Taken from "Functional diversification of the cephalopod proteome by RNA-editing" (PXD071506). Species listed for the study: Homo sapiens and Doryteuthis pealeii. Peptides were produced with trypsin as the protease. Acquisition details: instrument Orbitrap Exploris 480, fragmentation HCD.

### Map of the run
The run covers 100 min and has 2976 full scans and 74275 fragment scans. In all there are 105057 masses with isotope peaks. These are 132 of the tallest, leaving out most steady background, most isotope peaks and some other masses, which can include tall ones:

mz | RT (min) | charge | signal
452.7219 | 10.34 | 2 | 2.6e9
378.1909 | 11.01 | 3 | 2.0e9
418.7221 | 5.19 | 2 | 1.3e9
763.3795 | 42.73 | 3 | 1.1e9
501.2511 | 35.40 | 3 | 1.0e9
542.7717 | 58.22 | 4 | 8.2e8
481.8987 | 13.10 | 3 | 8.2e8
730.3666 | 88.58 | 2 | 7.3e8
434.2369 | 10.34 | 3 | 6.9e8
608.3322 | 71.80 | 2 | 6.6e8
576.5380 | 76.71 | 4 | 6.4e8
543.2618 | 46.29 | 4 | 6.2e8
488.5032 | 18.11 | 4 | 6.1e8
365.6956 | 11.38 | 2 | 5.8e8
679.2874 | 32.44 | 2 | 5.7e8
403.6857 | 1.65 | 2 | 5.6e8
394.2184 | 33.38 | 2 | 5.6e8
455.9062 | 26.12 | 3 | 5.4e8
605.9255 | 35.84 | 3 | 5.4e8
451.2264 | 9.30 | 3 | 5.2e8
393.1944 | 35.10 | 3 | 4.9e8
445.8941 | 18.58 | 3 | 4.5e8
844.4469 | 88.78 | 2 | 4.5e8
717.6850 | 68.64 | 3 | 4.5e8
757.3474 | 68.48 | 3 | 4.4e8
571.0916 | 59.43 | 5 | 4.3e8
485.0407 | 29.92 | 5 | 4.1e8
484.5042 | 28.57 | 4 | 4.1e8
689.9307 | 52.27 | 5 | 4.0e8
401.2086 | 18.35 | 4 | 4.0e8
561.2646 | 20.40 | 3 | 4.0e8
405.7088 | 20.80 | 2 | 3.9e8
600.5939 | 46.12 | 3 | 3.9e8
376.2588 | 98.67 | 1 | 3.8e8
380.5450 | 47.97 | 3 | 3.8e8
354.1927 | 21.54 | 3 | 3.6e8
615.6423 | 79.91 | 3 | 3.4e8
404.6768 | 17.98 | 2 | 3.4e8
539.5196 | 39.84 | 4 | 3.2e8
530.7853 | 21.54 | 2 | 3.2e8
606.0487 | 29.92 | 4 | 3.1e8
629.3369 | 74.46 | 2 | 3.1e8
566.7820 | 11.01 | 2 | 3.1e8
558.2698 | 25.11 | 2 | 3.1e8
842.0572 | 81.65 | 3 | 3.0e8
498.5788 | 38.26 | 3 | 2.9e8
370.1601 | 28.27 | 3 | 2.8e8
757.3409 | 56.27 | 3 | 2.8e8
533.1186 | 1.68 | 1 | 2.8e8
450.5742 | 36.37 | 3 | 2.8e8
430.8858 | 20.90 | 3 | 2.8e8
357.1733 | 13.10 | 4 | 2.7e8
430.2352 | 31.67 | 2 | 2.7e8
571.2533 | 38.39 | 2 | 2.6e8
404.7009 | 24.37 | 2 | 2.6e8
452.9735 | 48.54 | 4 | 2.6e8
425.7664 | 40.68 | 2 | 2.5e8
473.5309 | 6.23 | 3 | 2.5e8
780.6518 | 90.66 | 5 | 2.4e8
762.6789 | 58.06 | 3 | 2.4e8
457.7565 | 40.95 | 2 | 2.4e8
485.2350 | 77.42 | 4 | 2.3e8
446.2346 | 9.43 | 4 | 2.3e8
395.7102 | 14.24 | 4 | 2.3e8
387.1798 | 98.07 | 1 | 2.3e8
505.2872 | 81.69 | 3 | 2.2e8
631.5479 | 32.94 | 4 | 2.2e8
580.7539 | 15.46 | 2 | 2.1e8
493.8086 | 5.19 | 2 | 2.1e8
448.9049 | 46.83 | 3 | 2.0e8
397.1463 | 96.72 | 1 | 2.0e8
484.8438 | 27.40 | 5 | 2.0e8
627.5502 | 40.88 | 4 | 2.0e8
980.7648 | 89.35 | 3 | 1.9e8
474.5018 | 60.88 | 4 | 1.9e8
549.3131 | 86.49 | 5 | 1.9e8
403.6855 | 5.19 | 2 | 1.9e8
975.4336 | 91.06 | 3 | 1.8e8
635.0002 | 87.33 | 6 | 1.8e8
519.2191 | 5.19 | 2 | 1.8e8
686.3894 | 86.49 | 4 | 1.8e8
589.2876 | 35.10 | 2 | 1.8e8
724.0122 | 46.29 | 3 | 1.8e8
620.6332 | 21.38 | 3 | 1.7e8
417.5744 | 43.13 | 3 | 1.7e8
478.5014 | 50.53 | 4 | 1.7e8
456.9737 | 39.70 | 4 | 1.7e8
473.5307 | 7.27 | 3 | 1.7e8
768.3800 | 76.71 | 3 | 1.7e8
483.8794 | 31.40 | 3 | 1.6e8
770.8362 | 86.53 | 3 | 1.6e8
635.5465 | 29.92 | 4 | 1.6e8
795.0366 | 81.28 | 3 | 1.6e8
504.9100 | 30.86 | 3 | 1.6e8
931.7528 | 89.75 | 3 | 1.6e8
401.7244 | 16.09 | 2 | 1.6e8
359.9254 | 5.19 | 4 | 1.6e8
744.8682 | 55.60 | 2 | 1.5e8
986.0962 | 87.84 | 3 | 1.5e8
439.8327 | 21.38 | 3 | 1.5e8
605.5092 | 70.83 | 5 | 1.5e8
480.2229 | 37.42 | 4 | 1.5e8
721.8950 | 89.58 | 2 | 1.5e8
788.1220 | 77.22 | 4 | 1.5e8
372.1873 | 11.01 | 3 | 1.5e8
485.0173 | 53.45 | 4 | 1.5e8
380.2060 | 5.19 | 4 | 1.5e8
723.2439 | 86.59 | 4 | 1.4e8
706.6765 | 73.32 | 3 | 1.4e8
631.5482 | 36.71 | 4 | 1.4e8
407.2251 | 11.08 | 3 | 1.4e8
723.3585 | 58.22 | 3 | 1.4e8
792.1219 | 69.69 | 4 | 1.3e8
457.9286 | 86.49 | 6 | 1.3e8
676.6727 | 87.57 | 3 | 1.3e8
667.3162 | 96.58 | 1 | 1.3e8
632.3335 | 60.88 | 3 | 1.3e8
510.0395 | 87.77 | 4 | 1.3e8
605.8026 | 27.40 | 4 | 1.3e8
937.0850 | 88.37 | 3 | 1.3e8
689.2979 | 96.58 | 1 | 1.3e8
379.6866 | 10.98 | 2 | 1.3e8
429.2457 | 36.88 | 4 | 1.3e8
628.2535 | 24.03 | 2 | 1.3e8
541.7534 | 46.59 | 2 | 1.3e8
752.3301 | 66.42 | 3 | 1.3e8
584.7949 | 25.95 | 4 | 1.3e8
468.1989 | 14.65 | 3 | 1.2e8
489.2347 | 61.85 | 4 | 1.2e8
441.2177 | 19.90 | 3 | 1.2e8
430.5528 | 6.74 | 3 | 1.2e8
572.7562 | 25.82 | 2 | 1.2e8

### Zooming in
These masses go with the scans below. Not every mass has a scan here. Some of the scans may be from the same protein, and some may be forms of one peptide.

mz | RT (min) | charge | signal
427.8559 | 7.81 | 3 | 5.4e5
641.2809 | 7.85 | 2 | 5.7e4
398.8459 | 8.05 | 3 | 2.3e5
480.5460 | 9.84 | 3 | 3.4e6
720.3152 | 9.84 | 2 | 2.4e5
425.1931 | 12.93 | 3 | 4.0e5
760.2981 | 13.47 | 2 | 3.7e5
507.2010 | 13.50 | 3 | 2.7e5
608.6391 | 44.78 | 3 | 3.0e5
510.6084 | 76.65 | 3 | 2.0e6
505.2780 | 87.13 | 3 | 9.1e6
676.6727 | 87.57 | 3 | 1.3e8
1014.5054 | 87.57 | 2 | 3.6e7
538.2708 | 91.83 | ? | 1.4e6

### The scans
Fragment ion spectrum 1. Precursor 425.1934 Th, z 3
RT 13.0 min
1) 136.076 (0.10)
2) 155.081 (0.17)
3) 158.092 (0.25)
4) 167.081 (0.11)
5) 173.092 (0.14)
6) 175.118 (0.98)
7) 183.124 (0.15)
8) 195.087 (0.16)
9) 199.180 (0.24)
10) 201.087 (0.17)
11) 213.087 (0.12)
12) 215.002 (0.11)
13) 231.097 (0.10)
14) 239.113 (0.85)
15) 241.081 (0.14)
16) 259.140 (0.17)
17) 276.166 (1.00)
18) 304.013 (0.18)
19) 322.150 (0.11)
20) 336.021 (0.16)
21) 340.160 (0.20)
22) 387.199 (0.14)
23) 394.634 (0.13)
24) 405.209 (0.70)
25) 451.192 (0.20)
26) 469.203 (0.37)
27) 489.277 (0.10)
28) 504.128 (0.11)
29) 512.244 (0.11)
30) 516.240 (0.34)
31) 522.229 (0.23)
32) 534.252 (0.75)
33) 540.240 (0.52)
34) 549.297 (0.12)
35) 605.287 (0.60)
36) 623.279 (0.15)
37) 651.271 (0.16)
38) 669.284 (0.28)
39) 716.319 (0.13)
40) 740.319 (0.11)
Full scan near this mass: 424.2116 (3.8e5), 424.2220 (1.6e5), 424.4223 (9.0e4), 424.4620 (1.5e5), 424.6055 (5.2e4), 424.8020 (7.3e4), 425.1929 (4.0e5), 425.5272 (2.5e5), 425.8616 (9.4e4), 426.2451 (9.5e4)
Hits:
- THTEAEAEETR [99%]
Matched peaks: 175.118 [y1+] | 276.166 [y2+] | 405.209 [y3+] | 534.252 [y4+] | 605.287 [y5+] | 239.113 [b2+] | 340.160 [b3+] | 469.203 [b4+] | 540.240 [b5+] | 669.284 [b6+] | 740.319 [b7+] | 158.092 [y1-NH3+] | 259.140 [y2-NH3+] | 387.199 [y3-H2O+] | 516.240 [y4-H2O+] | 716.319 [y6-H2O+] | 322.150 [b3-H2O+] | 451.192 [b4-H2O+] | 522.229 [b5-H2O+] | 651.271 [b6-H2O+] | 512.244 [a5+] | 173.092 [int(EA-CO)] | 201.087 [int(EA)] | 213.087 [int(TE-H2O)] | 231.097 [int(TE)]

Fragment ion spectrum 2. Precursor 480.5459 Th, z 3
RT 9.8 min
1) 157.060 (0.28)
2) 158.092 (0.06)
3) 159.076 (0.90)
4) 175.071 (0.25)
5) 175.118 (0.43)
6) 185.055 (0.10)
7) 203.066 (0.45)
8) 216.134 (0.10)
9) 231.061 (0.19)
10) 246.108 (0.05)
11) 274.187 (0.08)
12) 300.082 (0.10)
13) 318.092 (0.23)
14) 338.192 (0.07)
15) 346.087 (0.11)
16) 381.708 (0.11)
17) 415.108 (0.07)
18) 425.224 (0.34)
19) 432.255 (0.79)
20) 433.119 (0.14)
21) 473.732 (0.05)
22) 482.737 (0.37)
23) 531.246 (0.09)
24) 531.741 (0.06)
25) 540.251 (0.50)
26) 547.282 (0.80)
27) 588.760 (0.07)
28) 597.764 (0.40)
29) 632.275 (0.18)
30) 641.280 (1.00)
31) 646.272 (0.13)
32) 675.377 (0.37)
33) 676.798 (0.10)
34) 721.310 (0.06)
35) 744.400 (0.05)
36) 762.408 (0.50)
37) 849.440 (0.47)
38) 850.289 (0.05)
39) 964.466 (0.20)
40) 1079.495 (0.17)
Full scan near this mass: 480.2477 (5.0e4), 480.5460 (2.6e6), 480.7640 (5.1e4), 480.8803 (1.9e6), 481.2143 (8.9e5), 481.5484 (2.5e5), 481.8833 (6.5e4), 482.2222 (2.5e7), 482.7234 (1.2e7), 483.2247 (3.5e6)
Hits:
- SASDDDSSKDGTVR [99%]
Matched peaks: 175.118 [y1+] | 274.187 [y2+] | 432.255 [y4+] | 547.282 [y5+] | 675.377 [y6+] | 338.192 [y6++] | 762.408 [y7+] | 381.708 [y7++] | 849.440 [y8+] | 425.224 [y8++] | 964.466 [y9+] | 482.737 [y9++] | 1079.495 [y10+] | 540.251 [y10++] | 597.764 [y11++] | 641.280 [y12++] | 676.798 [y13++] | 159.076 [b2+] | 246.108 [b3+] | 158.092 [y1-NH3+] | 744.400 [y7-H2O+] | 473.732 [y9-H2O++] | 531.246 [y10-H2O++] | 531.741 [y10-NH3++] | 588.760 [y11-H2O++] | 632.275 [y12-H2O++] | 157.060 [int(SS-H2O)] | 175.071 [int(SS)] | 185.055 [int(SD-H2O)] | 203.066 [int(SD)] | 216.134 [int(SK)] | 231.061 [int(DD)] | 300.082 [int(SDD-H2O)] | 318.092 [int(SDD)] | 346.087 [int(DDD)] | 433.119 [int(SDDD)]

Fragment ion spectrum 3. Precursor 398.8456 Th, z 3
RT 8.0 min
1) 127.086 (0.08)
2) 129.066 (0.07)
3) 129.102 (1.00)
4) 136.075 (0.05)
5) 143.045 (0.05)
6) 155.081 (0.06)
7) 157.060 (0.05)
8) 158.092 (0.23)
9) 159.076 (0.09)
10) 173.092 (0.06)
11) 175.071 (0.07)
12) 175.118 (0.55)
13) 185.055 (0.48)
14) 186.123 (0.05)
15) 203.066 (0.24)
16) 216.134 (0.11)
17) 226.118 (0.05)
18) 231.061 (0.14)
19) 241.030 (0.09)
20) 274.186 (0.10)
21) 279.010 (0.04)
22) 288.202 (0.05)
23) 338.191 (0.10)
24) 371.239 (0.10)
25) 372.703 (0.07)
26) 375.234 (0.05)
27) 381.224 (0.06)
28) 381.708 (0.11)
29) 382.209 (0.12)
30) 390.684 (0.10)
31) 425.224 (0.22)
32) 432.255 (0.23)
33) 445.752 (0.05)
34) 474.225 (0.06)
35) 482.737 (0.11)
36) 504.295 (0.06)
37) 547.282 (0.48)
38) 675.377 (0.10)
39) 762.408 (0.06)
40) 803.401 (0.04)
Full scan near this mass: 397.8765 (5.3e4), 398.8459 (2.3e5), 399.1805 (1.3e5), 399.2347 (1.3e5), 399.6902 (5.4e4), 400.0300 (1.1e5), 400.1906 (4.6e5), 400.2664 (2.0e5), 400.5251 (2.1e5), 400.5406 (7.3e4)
Relative to scan 2, the neutral mass is about 245.10 Da lighter. Recurring here: that scan's y4+, y5+, y6+, y6++, y7+, y7++, y8++ and y9++.
Hits:
- DDDSSKDGTVR [99%]
Matched peaks: 175.118 [y1+] | 274.186 [y2+] | 375.234 [y3+] | 432.255 [y4+] | 547.282 [y5+] | 675.377 [y6+] | 338.191 [y6++] | 762.408 [y7+] | 381.708 [y7++] | 425.224 [y8++] | 482.737 [y9++] | 231.061 [b2+] | 158.092 [y1-NH3+] | 372.703 [y7-H2O++] | 474.225 [y9-NH3++] | 203.066 [a2+] | 157.060 [int(SS-H2O)] | 159.076 [int(GT)] | 175.071 [int(SS)] | 216.134 [int(SK)]

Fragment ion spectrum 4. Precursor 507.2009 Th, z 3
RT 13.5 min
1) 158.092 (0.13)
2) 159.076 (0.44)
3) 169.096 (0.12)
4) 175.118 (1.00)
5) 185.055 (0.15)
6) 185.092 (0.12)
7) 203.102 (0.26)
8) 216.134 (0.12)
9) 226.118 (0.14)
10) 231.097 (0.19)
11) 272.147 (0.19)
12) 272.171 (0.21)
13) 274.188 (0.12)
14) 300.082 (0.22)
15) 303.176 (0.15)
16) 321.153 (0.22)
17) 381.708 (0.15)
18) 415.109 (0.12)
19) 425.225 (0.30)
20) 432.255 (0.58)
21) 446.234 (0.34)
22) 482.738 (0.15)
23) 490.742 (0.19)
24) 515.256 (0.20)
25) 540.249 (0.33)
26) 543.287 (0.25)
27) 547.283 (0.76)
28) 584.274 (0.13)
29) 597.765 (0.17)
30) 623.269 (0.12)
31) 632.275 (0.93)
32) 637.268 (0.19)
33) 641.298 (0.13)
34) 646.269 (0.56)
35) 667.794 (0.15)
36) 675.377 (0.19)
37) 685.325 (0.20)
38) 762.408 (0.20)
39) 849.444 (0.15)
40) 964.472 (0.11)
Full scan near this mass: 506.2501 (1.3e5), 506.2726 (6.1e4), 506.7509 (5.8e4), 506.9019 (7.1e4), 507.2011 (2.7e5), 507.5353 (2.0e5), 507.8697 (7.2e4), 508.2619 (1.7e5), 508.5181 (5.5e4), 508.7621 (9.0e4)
Compared with scan 2, the neutral mass is about 79.96 Da heavier. Recurring here: that scan's y7+, y7++, y8+, y8++, y9+, y9++, y10++ and y11++.
Hits:
- SAS(+79.97)DDDSSKDGTVR [98%]
Matched peaks: 175.118 [y1+] | 274.188 [y2+] | 432.255 [y4+] | 547.283 [y5+] | 675.377 [y6+] | 762.408 [y7+] | 381.708 [y7++] | 849.444 [y8+] | 425.225 [y8++] | 964.472 [y9+] | 482.738 [y9++] | 540.249 [y10++] | 597.765 [y11++] | 159.076 [b2+] | 158.092 [y1-NH3+] | 632.275 [y12-H3PO4++] | 667.794 [y13-H3PO4++] | 216.134 [int(SK)]

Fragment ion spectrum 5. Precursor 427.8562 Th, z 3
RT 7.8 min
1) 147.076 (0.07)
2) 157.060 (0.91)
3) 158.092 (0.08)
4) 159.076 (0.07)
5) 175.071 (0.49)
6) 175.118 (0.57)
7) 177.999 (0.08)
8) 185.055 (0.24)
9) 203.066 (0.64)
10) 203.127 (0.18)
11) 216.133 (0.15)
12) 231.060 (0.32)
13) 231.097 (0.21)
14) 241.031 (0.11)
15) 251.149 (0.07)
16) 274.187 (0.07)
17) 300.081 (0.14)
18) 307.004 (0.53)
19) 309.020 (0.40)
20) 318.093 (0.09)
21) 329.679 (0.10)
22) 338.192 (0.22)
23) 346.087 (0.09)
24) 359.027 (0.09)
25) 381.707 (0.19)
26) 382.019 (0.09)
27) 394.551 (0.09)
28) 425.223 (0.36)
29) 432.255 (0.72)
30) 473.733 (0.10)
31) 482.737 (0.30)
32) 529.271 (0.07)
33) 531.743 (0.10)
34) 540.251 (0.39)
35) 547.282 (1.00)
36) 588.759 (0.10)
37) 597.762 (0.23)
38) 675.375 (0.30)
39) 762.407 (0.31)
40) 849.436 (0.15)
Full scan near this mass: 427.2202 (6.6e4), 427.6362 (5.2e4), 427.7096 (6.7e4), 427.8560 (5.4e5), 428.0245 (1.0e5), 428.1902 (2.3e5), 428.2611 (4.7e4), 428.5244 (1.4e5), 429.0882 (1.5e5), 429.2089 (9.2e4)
Relative to scan 3, the neutral mass is about 87.03 Da heavier. The peaks in common include that scan's y4+, y5+, y6+, y6++, y7+, y7++, y8++ and y9++. Moved by the same mass: scan 3's b2+ to 318.093 (b3+ here).
Hits:
- SDDDSSKDGTVR [99%]
Matched peaks: 175.118 [y1+] | 274.187 [y2+] | 432.255 [y4+] | 547.282 [y5+] | 675.375 [y6+] | 338.192 [y6++] | 762.407 [y7+] | 381.707 [y7++] | 849.436 [y8+] | 425.223 [y8++] | 482.737 [y9++] | 540.251 [y10++] | 597.762 [y11++] | 203.066 [b2+] | 318.093 [b3+] | 158.092 [y1-NH3+] | 529.271 [y5-H2O+] | 329.679 [y6-NH3++] | 473.733 [y9-H2O++] | 588.759 [y11-H2O++] | 185.055 [b2-H2O+] | 300.081 [b3-H2O+] | 175.071 [a2+] | 159.076 [int(GT)] | 216.133 [int(SK)] | 231.060 [int(DD)] | 346.087 [int(DDD)]

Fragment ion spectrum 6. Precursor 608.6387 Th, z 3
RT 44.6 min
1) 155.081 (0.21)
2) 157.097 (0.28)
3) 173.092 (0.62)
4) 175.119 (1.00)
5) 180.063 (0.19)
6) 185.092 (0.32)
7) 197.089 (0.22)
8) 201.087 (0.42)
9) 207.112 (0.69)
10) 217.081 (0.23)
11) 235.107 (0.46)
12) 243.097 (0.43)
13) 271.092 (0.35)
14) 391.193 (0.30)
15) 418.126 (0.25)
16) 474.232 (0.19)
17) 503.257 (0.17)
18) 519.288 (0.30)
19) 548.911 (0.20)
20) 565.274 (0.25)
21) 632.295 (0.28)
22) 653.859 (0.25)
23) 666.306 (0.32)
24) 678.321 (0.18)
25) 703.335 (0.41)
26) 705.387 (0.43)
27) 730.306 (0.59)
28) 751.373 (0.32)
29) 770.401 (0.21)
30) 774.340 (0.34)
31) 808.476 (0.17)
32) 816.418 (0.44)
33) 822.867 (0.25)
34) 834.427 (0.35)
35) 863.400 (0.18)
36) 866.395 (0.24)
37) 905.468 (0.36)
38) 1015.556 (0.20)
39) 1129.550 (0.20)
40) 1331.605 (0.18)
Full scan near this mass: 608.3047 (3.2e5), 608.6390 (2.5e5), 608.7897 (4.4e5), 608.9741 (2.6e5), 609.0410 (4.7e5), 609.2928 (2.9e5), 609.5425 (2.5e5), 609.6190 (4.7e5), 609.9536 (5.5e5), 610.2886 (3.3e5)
Hits:
- ATTPSESDKAESVKSER isolated at M+2 [90%]
Matched peaks: 175.119 [y1+] | 391.193 [y3+] | 519.288 [y4+] | 705.387 [y6+] | 834.427 [y7+] | 905.468 [y8+] | 173.092 [b2+] | 816.418 [y7-H2O+] | 1015.556 [y9-H2O+] | 155.081 [b2-H2O+]

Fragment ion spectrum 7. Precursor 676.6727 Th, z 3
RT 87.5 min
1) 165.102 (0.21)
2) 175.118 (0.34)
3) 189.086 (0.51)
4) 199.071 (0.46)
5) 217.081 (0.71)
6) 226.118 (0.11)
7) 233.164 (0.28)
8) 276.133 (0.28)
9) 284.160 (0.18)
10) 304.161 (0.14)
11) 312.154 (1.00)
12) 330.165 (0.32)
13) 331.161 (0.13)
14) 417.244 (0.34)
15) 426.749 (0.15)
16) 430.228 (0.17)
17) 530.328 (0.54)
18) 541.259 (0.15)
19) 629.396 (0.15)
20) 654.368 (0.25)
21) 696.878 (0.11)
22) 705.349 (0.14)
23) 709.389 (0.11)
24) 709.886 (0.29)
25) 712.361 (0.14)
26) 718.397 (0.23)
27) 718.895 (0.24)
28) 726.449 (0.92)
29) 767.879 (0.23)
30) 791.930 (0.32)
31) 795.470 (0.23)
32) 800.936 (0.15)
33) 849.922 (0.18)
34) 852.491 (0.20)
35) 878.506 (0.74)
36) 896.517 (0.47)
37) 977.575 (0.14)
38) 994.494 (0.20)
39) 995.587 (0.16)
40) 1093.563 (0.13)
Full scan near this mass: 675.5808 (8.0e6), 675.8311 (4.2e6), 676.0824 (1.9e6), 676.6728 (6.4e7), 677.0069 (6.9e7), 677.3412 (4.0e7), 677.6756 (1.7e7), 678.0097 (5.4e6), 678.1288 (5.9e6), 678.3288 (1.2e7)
Hits:
- DTLFQSDKVTS(+79.97)PVLLER [98%]
Matched peaks: 175.118 [y1+] | 304.161 [y2+] | 417.244 [y3+] | 530.328 [y4+] | 629.396 [y5+] | 726.449 [y6+] | 994.494 [y8+] | 1093.563 [y9+] | 712.361 [y12++] | 849.922 [y14++] | 217.081 [b2+] | 330.165 [b3+] | 795.470 [y7-H3PO4+] | 896.517 [y8-H3PO4+] | 995.587 [y9-H3PO4+] | 767.879 [y13-NH3++] | 800.936 [y14-H3PO4++] | 199.071 [b2-H2O+] | 312.154 [b3-H2O+] | 189.086 [a2+] | 276.133 [int(FQ)] | 331.161 [int(SDK)] | 430.228 [int(SDKV)]

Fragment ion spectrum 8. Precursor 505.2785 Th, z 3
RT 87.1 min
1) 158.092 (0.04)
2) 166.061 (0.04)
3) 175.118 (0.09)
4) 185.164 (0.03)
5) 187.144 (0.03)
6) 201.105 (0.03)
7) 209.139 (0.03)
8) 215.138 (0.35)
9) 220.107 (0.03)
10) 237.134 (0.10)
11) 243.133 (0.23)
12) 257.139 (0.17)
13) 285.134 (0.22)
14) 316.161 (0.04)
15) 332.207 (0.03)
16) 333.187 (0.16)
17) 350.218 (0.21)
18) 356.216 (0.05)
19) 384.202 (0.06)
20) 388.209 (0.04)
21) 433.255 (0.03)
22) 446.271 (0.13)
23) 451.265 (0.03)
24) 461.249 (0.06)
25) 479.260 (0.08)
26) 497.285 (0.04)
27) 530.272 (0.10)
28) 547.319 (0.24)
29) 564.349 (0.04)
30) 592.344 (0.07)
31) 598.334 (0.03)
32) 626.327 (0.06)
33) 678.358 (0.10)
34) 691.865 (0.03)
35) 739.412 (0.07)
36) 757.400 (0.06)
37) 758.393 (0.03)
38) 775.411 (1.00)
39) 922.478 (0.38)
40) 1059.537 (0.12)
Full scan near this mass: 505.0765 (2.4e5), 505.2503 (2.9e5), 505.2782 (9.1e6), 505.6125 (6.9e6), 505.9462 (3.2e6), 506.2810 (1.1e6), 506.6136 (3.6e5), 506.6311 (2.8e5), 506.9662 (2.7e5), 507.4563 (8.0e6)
Hits:
- IELVHFPMTIGTR [99%]
Matched peaks: 175.118 [y1+] | 333.187 [y3+] | 446.271 [y4+] | 547.319 [y5+] | 678.358 [y6+] | 775.411 [y7+] | 388.209 [y7++] | 922.478 [y8+] | 1059.537 [y9+] | 530.272 [y9++] | 243.133 [b2+] | 356.216 [b3+] | 592.344 [b5+] | 739.412 [b6+] | 158.092 [y1-NH3+] | 316.161 [y3-NH3+] | 757.400 [y7-H2O+] | 691.865 [y12-H2O++] | 215.138 [a2+] | 564.349 [a5+] | 209.139 [int(VH-CO)] | 237.134 [int(VH)] | 257.139 [int(HF-CO)] | 285.134 [int(HF)] | 350.218 [int(LVH)] | 384.202 [int(VHF)] | 479.260 [int(ELVH)] | 497.285 [int(LVHF)]

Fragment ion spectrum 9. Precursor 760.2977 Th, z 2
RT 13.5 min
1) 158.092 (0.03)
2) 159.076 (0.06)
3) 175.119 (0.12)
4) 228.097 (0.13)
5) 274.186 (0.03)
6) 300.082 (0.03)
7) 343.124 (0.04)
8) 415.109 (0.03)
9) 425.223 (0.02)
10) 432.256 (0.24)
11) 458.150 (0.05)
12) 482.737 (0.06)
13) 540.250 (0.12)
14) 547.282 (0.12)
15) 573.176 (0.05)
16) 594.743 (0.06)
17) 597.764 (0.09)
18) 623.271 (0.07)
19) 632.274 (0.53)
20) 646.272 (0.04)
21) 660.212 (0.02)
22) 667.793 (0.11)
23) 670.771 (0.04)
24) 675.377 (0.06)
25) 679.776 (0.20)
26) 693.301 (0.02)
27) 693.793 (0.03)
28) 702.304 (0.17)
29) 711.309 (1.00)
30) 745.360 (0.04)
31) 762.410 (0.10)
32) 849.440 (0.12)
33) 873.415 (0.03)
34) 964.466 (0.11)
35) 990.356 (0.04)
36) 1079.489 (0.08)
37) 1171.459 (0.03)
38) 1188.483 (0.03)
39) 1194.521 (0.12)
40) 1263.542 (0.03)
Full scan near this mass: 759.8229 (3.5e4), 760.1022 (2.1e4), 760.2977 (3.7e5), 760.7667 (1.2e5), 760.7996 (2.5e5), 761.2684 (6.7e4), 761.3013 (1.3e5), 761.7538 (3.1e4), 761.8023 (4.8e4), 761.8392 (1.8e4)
Same neutral mass as scan 4, at another charge and at about the same time. Shared peaks include scan 4's y6+, y7+, y8+, y8++, y9+, y9++, y10++ and y11++.
Hits:
- SAS(+79.97)DDDSSKDGTVR [99%]
Matched peaks: 175.119 [y1+] | 274.186 [y2+] | 432.256 [y4+] | 547.282 [y5+] | 675.377 [y6+] | 762.410 [y7+] | 849.440 [y8+] | 425.223 [y8++] | 964.466 [y9+] | 482.737 [y9++] | 1079.489 [y10+] | 540.250 [y10++] | 1194.521 [y11+] | 597.764 [y11++] | 159.076 [b2+] | 158.092 [y1-NH3+] | 1263.542 [y12-H3PO4+] | 632.274 [y12-H3PO4++] | 667.793 [y13-H3PO4++] | 228.097 [b3-H3PO4+] | 343.124 [b4-H3PO4+] | 458.150 [b5-H3PO4+] | 660.212 [b7-H3PO4+] | 990.356 [b10-H3PO4+] | 711.309 [precursor-H3PO4++]

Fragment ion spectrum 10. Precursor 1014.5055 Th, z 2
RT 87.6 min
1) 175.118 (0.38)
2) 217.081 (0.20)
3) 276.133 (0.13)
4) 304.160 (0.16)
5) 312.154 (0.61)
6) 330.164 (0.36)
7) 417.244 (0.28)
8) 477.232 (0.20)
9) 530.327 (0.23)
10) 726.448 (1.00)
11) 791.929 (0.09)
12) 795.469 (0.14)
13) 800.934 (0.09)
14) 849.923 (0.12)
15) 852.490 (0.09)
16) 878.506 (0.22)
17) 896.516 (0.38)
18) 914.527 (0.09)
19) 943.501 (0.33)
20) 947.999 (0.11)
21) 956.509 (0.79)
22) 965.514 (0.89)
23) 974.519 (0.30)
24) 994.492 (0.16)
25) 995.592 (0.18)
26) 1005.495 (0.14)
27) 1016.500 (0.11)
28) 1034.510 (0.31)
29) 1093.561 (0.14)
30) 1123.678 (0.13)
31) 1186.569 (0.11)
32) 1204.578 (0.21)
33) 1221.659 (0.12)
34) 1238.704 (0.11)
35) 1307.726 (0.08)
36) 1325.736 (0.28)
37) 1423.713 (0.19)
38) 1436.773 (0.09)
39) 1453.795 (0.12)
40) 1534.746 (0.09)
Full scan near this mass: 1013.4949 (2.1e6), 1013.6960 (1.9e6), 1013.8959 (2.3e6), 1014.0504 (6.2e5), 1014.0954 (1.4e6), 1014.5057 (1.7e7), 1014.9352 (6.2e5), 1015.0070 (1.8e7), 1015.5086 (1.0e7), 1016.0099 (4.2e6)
Same neutral mass as scan 7, at another charge and at about the same time. Shared peaks include scan 7's y1+, y2+, y3+, y4+, y6+, y8+, y9+ and y14++.
Hits:
- DTLFQSDKVTS(+79.97)PVLLER [99%]
Matched peaks: 175.118 [y1+] | 304.160 [y2+] | 417.244 [y3+] | 530.327 [y4+] | 726.448 [y6+] | 994.492 [y8+] | 1093.561 [y9+] | 1221.659 [y10+] | 1423.713 [y12+] | 849.923 [y14++] | 217.081 [b2+] | 330.164 [b3+] | 477.232 [b4+] | 1034.510 [b9+] | 795.469 [y7-H3PO4+] | 896.516 [y8-H3PO4+] | 995.592 [y9-H3PO4+] | 1123.678 [y10-H3PO4+] | 1238.704 [y11-H3PO4+] | 1325.736 [y12-H3PO4+] | 1453.795 [y13-H3PO4+] | 1534.746 [y13-NH3+] | 800.934 [y14-H3PO4++] | 312.154 [b3-H2O+] | 1016.500 [b9-H2O+] | 1204.578 [b11-H3PO4+] | 965.514 [precursor-H3PO4++] | 1005.495 [precursor-H2O++] | 276.133 [int(FQ)]

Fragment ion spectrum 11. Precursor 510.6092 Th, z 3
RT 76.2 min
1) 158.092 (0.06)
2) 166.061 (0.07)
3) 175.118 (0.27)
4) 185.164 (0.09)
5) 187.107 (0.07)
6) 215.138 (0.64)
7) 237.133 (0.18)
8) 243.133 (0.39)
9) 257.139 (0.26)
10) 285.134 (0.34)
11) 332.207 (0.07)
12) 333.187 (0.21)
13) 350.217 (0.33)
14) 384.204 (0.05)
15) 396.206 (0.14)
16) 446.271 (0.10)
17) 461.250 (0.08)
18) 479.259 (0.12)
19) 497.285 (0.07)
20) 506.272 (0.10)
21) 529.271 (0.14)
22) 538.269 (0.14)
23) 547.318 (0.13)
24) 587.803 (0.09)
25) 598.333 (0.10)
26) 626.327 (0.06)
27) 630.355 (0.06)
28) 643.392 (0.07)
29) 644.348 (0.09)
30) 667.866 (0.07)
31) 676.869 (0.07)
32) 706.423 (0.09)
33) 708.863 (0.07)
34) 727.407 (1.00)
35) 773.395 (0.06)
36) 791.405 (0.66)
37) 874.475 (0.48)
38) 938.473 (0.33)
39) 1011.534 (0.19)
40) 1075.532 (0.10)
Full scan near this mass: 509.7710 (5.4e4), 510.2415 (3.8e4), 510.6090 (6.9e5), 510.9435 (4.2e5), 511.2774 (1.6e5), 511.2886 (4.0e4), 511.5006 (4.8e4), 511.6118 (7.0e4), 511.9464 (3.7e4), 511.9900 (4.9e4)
Relative to scan 8, the neutral mass is about 15.99 Da heavier. Shared peaks include that scan's b2+, y1+, y3+, y4+ and y5+. Moved by the same mass, divided by the ion's charge: that scan's y7+ to 791.405, y7++ to 396.206, y8+ to 938.473, y9+ to 1075.532, y9++ to 538.269.
Hits:
- IELVHFPM(+15.99)TIGTR [99%]
Matched peaks: 175.118 [y1+] | 333.187 [y3+] | 446.271 [y4+] | 547.318 [y5+] | 791.405 [y7+] | 396.206 [y7++] | 938.473 [y8+] | 1075.532 [y9+] | 538.269 [y9++] | 587.803 [y10++] | 644.348 [y11++] | 708.863 [y12++] | 243.133 [b2+] | 158.092 [y1-NH3+] | 630.355 [y6-CH4SO+] | 727.407 [y7-CH4SO+] | 773.395 [y7-H2O+] | 874.475 [y8-CH4SO+] | 1011.534 [y9-CH4SO+] | 506.272 [y9-CH4SO++] | 676.869 [y12-CH4SO++] | 215.138 [a2+] | 237.133 [int(VH)] | 257.139 [int(HF-CO)] | 285.134 [int(HF)] | 350.217 [int(LVH)] | 384.204 [int(VHF)] | 479.259 [int(ELVH)] | 497.285 [int(LVHF)]

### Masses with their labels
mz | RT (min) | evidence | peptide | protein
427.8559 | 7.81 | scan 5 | SDDDSSKDGTVR | NF220
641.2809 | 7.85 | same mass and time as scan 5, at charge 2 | SDDDSSKDGTVR | NF220
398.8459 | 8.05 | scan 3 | DDDSSKDGTVR | NF220
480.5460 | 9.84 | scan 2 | SASDDDSSKDGTVR | NF220
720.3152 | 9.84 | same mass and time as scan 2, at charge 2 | SASDDDSSKDGTVR | NF220
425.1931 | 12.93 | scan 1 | THTEAEAEETR | NF220
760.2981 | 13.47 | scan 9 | SAS(+79.97)DDDSSKDGTVR | NF220
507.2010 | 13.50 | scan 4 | SAS(+79.97)DDDSSKDGTVR | NF220
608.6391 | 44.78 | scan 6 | ATTPSESDKAESVKSER isolated at M+2 | NF220
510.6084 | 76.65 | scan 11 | IELVHFPM(+15.99)TIGTR | NF220
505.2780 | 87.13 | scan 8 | IELVHFPMTIGTR | NF220
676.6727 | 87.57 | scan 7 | DTLFQSDKVTS(+79.97)PVLLER | NF220
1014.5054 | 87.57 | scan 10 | DTLFQSDKVTS(+79.97)PVLLER | NF220
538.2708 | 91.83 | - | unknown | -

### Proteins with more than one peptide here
- Scans 1, 2, 3, 4, 5, 6, 7, 8, 9, 10 and 11: 7 peptides of Neurofilament protein (NF220, Q25388, Doryteuthis pealeii). These scans cover residues 449-461, 475-488, 525-535, 616-632 and 654-670 of its 1200 residues.